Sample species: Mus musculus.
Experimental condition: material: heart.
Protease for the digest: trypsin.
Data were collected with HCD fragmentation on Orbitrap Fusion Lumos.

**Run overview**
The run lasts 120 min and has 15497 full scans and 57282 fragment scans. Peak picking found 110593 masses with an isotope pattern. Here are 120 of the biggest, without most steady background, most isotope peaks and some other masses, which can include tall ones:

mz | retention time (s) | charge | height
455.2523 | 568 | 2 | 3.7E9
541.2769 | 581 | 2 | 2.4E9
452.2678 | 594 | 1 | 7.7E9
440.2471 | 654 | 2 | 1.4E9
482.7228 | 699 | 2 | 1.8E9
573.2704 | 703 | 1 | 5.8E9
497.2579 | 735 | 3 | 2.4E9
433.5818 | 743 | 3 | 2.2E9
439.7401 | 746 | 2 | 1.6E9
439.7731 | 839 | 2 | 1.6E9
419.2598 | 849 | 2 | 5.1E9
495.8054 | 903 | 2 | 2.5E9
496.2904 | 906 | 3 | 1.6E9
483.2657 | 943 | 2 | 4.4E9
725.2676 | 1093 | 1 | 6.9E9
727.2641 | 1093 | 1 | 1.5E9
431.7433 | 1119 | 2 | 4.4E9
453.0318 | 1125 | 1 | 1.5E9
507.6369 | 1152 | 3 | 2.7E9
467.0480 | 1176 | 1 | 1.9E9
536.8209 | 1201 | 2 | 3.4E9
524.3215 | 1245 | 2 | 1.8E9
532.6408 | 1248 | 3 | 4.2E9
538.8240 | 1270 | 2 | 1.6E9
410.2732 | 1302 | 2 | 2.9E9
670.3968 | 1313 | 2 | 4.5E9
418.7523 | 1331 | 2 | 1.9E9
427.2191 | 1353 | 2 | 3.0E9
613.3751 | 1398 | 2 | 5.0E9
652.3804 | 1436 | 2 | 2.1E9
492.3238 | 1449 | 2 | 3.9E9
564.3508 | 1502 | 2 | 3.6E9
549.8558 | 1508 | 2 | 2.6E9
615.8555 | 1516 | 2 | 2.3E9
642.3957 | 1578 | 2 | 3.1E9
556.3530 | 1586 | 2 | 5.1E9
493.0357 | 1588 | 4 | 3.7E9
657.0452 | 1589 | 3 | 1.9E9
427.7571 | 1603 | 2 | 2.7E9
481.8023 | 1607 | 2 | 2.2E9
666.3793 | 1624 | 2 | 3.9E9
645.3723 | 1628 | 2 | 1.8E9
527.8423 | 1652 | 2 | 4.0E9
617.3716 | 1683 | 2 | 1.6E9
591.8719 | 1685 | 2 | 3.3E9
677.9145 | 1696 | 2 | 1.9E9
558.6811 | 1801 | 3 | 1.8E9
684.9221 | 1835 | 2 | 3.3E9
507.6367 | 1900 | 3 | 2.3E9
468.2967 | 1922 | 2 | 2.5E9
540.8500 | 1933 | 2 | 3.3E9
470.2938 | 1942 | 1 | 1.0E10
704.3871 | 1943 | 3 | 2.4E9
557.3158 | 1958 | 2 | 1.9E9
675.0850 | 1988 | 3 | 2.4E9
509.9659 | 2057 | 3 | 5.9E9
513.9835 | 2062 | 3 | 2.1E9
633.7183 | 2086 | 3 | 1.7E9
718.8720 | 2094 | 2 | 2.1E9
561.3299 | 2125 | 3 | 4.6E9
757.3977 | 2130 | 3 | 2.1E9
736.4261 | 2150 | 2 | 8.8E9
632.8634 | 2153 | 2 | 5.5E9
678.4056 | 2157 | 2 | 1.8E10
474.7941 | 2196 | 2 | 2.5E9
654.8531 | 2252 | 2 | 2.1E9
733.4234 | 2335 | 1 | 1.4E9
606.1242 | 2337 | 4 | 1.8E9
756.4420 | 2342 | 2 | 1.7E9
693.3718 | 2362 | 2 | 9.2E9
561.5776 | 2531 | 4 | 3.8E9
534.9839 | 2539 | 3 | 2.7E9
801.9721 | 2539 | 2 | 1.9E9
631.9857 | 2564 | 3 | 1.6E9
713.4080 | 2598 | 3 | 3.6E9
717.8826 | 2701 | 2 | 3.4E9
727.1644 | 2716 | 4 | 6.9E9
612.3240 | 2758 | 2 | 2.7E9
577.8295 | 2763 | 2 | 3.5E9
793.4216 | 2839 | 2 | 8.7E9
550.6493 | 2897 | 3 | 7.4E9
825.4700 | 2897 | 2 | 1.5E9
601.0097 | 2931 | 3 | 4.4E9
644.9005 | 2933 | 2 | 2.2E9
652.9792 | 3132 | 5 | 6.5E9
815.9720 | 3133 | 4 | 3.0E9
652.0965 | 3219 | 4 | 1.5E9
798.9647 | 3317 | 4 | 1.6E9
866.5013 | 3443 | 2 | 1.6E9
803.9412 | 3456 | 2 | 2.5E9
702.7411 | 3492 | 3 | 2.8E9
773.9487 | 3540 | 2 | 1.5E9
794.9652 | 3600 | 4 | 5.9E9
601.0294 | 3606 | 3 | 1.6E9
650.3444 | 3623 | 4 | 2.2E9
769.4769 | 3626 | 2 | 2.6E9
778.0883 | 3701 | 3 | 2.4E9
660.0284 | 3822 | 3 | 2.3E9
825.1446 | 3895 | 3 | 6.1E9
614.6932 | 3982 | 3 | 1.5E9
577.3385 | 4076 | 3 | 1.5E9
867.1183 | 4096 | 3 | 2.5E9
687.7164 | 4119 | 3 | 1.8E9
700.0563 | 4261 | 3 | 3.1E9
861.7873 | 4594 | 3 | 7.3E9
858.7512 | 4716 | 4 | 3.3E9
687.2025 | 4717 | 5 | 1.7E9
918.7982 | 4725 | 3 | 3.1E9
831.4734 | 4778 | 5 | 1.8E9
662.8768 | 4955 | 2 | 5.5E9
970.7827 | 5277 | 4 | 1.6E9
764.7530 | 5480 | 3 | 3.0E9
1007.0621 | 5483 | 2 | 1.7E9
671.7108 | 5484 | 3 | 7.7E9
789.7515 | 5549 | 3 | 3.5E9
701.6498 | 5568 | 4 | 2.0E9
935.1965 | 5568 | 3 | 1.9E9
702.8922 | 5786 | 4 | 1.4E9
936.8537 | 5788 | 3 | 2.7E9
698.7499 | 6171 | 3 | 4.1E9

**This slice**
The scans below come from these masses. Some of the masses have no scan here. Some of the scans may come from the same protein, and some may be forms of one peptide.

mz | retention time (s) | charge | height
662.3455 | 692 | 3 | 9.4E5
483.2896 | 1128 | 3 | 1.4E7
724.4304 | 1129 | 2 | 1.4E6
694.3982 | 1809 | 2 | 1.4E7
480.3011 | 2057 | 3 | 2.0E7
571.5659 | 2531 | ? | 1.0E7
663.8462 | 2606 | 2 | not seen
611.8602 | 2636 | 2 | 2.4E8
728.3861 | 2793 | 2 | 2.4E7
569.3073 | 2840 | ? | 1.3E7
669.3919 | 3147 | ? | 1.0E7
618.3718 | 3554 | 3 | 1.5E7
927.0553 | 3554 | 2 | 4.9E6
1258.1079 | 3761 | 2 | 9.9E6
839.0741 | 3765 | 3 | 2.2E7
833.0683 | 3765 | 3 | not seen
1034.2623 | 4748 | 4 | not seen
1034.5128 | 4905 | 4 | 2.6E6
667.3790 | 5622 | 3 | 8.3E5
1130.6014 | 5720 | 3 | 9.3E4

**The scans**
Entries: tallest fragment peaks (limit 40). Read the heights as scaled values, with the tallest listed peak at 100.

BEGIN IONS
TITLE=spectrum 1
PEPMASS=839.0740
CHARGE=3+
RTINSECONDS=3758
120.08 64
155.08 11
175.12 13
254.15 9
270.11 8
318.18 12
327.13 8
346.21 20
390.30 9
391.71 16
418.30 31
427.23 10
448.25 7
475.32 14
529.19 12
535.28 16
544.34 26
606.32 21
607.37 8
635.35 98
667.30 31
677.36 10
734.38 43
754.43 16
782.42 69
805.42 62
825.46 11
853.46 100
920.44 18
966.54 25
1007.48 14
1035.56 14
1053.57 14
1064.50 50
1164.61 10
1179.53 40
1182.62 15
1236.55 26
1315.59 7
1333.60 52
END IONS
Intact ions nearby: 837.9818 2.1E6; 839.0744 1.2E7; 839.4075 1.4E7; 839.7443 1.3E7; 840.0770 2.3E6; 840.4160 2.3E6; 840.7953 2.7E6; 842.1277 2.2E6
Leading candidate: [+304.2071]-IGC[+57.0215]FALSEPGN[+0.9840]GSDAGAASTTAR
How sure: high, 99%
Assignments: y1 175.12, y4 448.25, y5 535.28, y6 606.32, y7 677.36, y8 734.38, y9 805.42, y10 920.44, y11 1007.48, y12 1064.50, y13 1179.53, y14 1236.55, y15 1333.60, y15(2+) 667.30, b1 418.30, b2 475.32, b3 635.35, b4 782.42, b5 853.46, b6 966.54, b7 1053.57, b8 1182.62, y15-H2O 1315.59, b7-H2O 1035.56, b8-H2O 1164.61, a1 390.30, a4 754.43, a5 825.46, internal PG 155.08, internal PGN[+0.9840] 270.11, internal PGN[+0.9840]G 327.13, internal PGN[+0.9840]GSD 529.19, imm. F 120.08

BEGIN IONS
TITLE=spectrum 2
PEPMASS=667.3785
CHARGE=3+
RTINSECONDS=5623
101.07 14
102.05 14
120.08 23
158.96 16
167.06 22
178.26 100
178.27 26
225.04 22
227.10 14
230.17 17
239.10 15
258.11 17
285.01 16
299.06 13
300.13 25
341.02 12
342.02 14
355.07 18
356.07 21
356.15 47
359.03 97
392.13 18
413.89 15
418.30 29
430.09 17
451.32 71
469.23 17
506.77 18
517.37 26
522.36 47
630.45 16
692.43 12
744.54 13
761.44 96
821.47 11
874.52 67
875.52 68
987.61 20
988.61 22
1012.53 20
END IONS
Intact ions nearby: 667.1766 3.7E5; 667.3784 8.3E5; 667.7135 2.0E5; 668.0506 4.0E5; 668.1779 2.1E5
Leading candidate: [+304.2071]-LVEDLIQESM[+15.9949]AK[+304.2071]
How sure: high, 99%
Assignments: y1 451.32, y2 522.36, b1 418.30, b2 517.37, b4 761.44, b5 874.52, b6 987.61, y4-CH4SO 692.43, y5-CH4SO 821.47, imm. Q 101.07, imm. E 102.05, b5 isotope 875.52, b6 isotope 988.61

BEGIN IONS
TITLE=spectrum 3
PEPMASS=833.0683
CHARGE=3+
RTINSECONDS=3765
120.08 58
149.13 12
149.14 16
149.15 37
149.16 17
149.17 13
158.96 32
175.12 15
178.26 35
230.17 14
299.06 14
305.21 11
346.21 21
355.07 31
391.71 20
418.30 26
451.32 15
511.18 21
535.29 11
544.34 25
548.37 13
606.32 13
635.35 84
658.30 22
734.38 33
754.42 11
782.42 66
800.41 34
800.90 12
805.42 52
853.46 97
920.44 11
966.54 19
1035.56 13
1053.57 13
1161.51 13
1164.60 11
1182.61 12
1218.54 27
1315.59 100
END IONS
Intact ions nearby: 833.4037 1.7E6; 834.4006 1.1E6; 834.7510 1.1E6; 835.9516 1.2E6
Compared with scan 1, the neutral mass is about 18.02 Da lighter. The peaks in common include scan 1's b7, b8, y1, y5, y6, y8, y9 and y10. Moved by the same mass, divided by the ion's charge: that scan's y13 to 1161.51, y14 to 1218.54, y15 to 1315.59, y15(2+) to 658.30.
Leading candidate: [+304.2071]-IGC[+57.0215]FALSEPGN[-17.0265]GSDAGAASTTAR
How sure: medium, 70%
Assignments: y1 175.12, y5 535.29, y6 606.32, y8 734.38, y9 805.42, y10 920.44, y13 1161.51, y14 1218.54, y15 1315.59, y15(2+) 658.30, b1 418.30, b3 635.35, b4 782.42, b5 853.46, b6 966.54, b7 1053.57, b8 1182.61, b7-H2O 1035.56, b8-H2O 1164.60, a4 754.42, internal PGN[-17.0265]GSD 511.18, imm. F 120.08, tag ion 305.21

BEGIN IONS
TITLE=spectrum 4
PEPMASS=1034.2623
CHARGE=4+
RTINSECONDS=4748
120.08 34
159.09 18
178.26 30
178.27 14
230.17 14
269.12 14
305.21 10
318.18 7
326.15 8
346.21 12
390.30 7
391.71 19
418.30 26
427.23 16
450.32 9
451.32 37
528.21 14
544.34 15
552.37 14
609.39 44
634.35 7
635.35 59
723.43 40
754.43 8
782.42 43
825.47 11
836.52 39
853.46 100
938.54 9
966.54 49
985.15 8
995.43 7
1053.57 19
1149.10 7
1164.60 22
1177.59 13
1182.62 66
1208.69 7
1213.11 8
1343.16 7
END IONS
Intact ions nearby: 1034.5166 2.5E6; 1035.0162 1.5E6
Against scan 1, the neutral mass is about 1618.82 Da heavier. The peaks in common include scan 1's b1, b3, b4, b5, b6, b7 and b8.
Leading candidate: [+304.2071]-IGC[+57.0215]FALSEPGNGSDAGAASTTAREEGDSWVLNGTK[+304.2071]
How sure: fairly high, 90%
Assignments: y1 451.32, y2 552.37, y3 609.39, y4 723.43, y5 836.52, y8 1208.69, y19(2+) 1149.10, y20(2+) 1177.59, y21(2+) 1213.11, b1 418.30, b3 635.35, b4 782.42, b5 853.46, b6 966.54, b7 1053.57, b8 1182.62, b8-H2O 1164.60, a1 390.30, a4 754.43, a5 825.47, a6 938.54, internal PGN 269.12, internal PGNG 326.15, internal PGNGSD 528.21, imm. F 120.08, imm. W 159.09, tag ion 305.21

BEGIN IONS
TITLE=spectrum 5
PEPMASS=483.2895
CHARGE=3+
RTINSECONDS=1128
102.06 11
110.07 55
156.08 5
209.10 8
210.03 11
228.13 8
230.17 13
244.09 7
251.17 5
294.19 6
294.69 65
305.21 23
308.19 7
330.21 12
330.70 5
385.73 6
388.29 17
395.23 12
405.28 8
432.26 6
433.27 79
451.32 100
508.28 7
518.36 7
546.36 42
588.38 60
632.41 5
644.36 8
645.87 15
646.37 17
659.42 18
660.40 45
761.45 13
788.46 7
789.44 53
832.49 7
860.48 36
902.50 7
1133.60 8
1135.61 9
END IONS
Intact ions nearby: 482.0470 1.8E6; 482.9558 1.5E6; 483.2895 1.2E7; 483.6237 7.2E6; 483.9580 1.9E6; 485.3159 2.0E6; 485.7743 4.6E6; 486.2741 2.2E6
Leading candidate: [+304.2071]-QLNEAHK[+304.2071]
How sure: high, 99%
Assignments: y1 451.32, y2 588.38, y2(2+) 294.69, y3 659.42, y3(2+) 330.21, y4 788.46, y5 902.50, b1 433.27, b2 546.36, b3 660.40, b4 789.44, b5 860.48, y4-H2O(2+) 385.73, a1 405.28, a2 518.36, a3 632.41, a4 761.45, a5 832.49, internal AH 209.10, internal LN 228.13, internal NE 244.09, imm. E 102.06, imm. H 110.07, tag ion 305.21

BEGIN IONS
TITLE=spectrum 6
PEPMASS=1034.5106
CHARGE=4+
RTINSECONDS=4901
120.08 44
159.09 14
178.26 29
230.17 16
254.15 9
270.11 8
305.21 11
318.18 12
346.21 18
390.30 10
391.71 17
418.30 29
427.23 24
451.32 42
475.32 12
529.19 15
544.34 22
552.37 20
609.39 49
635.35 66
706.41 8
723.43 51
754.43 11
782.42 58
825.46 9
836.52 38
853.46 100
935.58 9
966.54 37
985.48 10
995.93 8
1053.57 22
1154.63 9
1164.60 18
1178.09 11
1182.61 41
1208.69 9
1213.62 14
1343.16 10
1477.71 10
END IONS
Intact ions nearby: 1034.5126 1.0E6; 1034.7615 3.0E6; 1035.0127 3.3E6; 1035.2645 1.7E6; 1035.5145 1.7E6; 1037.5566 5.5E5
Relative to scan 4, the neutral mass is about 0.99 Da heavier. Shared peaks include that scan's b7, b8, y1, y2, y3, y4, y5 and y8.
Leading candidate: [+304.2071]-IGC[+57.0215]FALSEPGN[+0.9840]GSDAGAASTTAREEGDSWVLNGTK[+304.2071]
How sure: medium, 80%
Assignments: y1 451.32, y2 552.37, y3 609.39, y4 723.43, y5 836.52, y6 935.58, y8 1208.69, b1 418.30, b2 475.32, b3 635.35, b4 782.42, b5 853.46, b6 966.54, b7 1053.57, b8 1182.61, y4-NH3 706.41, b8-H2O 1164.60, a1 390.30, a4 754.43, a5 825.46, a8 1154.63, internal PGN[+0.9840] 270.11, internal PGN[+0.9840]GSD 529.19, imm. F 120.08, imm. W 159.09, tag ion 305.21

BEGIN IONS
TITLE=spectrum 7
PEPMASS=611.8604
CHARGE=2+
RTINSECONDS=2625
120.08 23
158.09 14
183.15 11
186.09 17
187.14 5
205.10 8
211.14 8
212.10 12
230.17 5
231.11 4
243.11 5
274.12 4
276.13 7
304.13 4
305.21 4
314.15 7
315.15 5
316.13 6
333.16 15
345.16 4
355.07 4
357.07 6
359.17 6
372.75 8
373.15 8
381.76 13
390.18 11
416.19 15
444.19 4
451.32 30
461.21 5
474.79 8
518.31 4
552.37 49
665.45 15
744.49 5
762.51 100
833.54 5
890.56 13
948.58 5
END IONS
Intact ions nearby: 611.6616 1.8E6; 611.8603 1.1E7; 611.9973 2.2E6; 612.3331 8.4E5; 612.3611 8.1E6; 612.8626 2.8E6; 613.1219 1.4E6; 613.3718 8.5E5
Leading candidate: NAFGAPLTK[+304.2071]
How sure: high, 99%
Assignments: y1 451.32, y2 552.37, y3 665.45, y4 762.51, y4(2+) 381.76, y5 833.54, y6 890.56, b2 186.09, b3 333.16, b4 390.18, b5 461.21, y4-H2O 744.49, y4-H2O(2+) 372.75, b3-H2O 315.15, b3-NH3 316.13, b4-NH3 373.15, b5-NH3 444.19, a2 158.09, internal PL-CO 183.15, internal FG 205.10, internal PL 211.14, internal AFG 276.13, imm. F 120.08, tag ion 305.21

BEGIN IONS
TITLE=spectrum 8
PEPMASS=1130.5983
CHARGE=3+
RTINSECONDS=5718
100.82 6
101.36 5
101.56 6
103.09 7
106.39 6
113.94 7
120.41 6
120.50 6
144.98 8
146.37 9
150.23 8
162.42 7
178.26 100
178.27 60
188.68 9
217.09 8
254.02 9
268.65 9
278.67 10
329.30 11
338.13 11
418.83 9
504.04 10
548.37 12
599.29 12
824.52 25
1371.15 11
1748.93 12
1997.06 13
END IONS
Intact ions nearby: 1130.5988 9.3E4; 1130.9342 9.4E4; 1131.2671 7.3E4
Leading candidate: unassigned

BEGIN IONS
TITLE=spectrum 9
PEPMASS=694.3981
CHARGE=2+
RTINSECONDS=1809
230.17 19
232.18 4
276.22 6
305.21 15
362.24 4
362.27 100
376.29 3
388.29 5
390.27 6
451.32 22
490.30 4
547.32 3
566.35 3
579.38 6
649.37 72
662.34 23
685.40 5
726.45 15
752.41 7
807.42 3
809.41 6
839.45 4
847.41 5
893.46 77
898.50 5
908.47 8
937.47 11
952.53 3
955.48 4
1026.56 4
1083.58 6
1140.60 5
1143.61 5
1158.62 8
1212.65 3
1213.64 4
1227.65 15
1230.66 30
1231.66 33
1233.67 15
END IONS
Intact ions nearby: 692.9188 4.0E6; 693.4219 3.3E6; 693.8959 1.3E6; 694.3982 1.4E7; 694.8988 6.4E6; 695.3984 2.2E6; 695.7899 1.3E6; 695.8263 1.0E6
Leading candidate: [+304.2071]-GGAGDFQK[+304.2071]
How sure: high, 99%
Assignments: y1 451.32, y2 579.38, y3 726.45, y5 898.50, y7 1026.56, b1 362.24, b3 490.30, b4 547.32, b5 662.34, b6 809.41, b7 937.47, precursor-H2O(2+) 685.40, tag ion 305.21

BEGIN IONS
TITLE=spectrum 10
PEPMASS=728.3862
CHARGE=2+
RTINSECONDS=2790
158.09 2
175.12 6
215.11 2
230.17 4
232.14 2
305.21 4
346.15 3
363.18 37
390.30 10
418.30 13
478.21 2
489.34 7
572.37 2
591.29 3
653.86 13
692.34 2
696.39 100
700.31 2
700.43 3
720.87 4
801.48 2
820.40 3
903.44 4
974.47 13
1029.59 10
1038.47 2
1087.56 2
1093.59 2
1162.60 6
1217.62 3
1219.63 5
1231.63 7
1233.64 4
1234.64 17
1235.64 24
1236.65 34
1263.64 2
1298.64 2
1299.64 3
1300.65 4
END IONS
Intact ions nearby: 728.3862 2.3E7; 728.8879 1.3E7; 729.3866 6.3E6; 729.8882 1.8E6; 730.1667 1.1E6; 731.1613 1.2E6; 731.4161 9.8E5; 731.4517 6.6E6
Leading candidate: [+304.2071]-IAM[+15.9949]QTLDMGR
How sure: high, 99%
Assignments: y1 175.12, y2 232.14, y3 363.18, y4 478.21, y5 591.29, y6 692.34, y7 820.40, y9 1038.47, b1 418.30, b2 489.34, b7 1093.59, y1-NH3 158.09, y2-NH3 215.11, y3-NH3 346.15, y8-CH4SO 903.44, y9-CH4SO 974.47, b3-CH4SO 572.37, b4-CH4SO 700.43, b5-CH4SO 801.48, b7-CH4SO 1029.59, b9-H2O 1263.64, a1 390.30, precursor-CH4SO(2+) 696.39, tag ion 305.21

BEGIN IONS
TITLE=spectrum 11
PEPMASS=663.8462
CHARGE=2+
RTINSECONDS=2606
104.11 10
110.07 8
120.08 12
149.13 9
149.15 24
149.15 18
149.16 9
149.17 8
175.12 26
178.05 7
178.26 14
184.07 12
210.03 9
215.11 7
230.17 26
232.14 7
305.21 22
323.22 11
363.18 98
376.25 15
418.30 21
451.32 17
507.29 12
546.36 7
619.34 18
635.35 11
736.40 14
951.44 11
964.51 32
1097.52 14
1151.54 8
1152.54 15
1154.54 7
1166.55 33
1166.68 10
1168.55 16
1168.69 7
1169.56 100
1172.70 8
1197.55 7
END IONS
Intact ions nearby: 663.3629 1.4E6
Relative to scan 10, the neutral mass is about 129.08 Da lighter. The peaks in common include that scan's y1, y2 and y3. Shifted by that mass: that scan's b7 to 964.51 (b6 here).
Leading candidate: [+304.2071]-AMQTLDMGR
How sure: high, 99%
Assignments: y1 175.12, y2 232.14, y3 363.18, y8 951.44, b1 376.25, b2 507.29, b3 635.35, b4 736.40, b6 964.51, y2-NH3 215.11, tag ion 305.21

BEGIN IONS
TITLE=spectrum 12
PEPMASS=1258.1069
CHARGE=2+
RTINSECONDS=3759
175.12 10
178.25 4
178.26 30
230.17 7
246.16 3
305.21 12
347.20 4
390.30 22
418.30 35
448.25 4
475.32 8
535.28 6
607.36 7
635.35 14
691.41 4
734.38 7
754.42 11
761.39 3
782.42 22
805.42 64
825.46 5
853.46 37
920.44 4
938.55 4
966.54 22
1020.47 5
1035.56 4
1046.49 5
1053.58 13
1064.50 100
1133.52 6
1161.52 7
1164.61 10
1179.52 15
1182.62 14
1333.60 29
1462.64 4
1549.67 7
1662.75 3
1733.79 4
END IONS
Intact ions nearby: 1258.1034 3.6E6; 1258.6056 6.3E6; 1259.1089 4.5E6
The same neutral mass as scan 1, at another charge and at about the same time. Recurring here: that scan's y4, y5, y8, y9, y10, y12, y13 and y15.
Leading candidate: [+304.2071]-IGC[+57.0215]FALSEPGN[+0.9840]GSDAGAASTTAR
How sure: high, 99%
Assignments: y1 175.12, y2 246.16, y3 347.20, y4 448.25, y5 535.28, y8 734.38, y9 805.42, y10 920.44, y12 1064.50, y13 1179.52, y15 1333.60, y16 1462.64, y17 1549.67, y18 1662.75, y19 1733.79, b1 418.30, b2 475.32, b3 635.35, b4 782.42, b5 853.46, b6 966.54, b7 1053.58, b8 1182.62, y12-H2O 1046.49, y13-H2O 1161.52, b7-H2O 1035.56, b8-H2O 1164.61, a1 390.30, a3 607.36, a4 754.42, a5 825.46, a6 938.55, tag ion 305.21

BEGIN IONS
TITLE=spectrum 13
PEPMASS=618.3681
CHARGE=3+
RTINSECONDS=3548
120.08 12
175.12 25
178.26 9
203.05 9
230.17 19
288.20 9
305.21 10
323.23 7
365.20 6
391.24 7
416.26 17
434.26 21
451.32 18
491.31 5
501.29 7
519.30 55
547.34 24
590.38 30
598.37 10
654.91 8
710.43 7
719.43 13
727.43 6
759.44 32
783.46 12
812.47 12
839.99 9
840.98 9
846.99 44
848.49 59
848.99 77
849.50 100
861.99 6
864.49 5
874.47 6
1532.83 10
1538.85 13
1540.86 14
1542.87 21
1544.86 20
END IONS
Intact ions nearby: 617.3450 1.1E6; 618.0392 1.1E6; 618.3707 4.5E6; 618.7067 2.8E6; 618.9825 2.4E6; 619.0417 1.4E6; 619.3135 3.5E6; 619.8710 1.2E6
Leading candidate: [+304.2071]-EIK[+304.2071]DTIEQLR
How sure: fairly high, 90%
Assignments: y1 175.12, y2 288.20, y3 416.26, y6 759.44, y7 874.47, y9(2+) 710.43, b1 434.26, b2 547.34, b5(2+) 598.37, b6(2+) 654.91, b7(2+) 719.43, b8(2+) 783.46, tag ion 305.21

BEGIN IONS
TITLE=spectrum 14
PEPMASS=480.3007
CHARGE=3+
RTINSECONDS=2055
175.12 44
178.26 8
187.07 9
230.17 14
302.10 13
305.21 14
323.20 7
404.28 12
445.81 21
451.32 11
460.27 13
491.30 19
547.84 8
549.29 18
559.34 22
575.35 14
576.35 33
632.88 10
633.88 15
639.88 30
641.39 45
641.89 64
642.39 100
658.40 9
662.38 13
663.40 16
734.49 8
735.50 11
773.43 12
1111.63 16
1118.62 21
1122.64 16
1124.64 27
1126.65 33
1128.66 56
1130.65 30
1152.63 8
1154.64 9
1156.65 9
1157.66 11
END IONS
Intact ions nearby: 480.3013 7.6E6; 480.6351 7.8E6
Leading candidate: [+304.2071]-EDK[+304.2071]LGIR
How sure: high, 99%
Assignments: y1 175.12, y5(2+) 445.81, b2 549.29, b3(2+) 491.30, b4(2+) 547.84, b5(2+) 576.35, tag ion 305.21

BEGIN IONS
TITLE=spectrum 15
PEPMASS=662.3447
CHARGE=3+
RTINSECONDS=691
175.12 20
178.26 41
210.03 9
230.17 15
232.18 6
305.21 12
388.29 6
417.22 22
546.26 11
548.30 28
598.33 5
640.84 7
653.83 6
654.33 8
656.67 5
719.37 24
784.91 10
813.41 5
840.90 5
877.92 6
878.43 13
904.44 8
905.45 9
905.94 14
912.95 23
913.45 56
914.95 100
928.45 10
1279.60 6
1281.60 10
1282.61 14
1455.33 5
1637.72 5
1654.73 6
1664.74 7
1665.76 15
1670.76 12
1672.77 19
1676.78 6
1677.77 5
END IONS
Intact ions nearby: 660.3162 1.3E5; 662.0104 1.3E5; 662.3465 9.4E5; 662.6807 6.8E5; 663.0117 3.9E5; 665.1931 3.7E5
Leading candidate: [+304.2071]-GADSGGEK[+304.2071]EEGANR
How sure: fairly high, 90%
Assignments: y1 175.12, y4 417.22, y5 546.26, y11(2+) 719.37, b3 548.30, b10(2+) 784.91, b11(2+) 813.41, precursor-NH3(3+) 656.67, tag ion 305.21

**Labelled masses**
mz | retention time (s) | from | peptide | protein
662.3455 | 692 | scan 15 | [+304.2071]-GADSGGEK[+304.2071]EEGANR | Pbdc1
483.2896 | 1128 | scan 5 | [+304.2071]-QLNEAHK[+304.2071] | Ipo7
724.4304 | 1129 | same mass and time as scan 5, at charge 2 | [+304.2071]-QLNEAHK[+304.2071] | Ipo7
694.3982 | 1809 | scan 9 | [+304.2071]-GGAGDFQK[+304.2071] | Dmpk
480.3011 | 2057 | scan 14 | [+304.2071]-EDK[+304.2071]LGIR | Acads (or a close relative)
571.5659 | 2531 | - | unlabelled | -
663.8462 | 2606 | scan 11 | [+304.2071]-AMQTLDMGR | Acads
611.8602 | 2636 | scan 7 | NAFGAPLTK[+304.2071] | Acads
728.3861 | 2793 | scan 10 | [+304.2071]-IAM[+15.9949]QTLDMGR | Acads
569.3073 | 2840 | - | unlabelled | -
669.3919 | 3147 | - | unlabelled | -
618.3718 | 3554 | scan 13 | [+304.2071]-EIK[+304.2071]DTIEQLR | Dnajc28
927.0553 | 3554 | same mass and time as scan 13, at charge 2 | [+304.2071]-EIK[+304.2071]DTIEQLR | Dnajc28
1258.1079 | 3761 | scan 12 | [+304.2071]-IGC[+57.0215]FALSEPGN[+0.9840]GSDAGAASTTAR | Acads
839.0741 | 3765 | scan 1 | [+304.2071]-IGC[+57.0215]FALSEPGN[+0.9840]GSDAGAASTTAR | Acads
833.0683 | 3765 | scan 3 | [+304.2071]-IGC[+57.0215]FALSEPGN[-17.0265]GSDAGAASTTAR (uncertain) | Acads, if the peptide is right
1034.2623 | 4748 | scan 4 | [+304.2071]-IGC[+57.0215]FALSEPGNGSDAGAASTTAREEGDSWVLNGTK[+304.2071] | Acads
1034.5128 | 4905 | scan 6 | [+304.2071]-IGC[+57.0215]FALSEPGN[+0.9840]GSDAGAASTTAREEGDSWVLNGTK[+304.2071] (uncertain) | Acads, if the peptide is right
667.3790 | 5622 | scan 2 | [+304.2071]-LVEDLIQESM[+15.9949]AK[+304.2071] | Dnajc28
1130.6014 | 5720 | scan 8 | unlabelled | -

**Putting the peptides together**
- Scans 1, 4, 7, 10, 11, 12 and 14: 6 peptides of Short-chain specific acyl-CoA dehydrogenase, mitochondrial (Acads, Q07417). These scans cover residues 149-183, 228-234, 263-272 and 298-306 of its 412 residues. 1 of the peptides could also come from a close relative. Scans 3 and 6 may belong here too.
- Scans 2 and 13: 2 peptides of DnaJ homolog subfamily C member 28 (Dnajc28, Q8VCE1). These scans cover residues 203-214 and 262-271 of its 385 residues.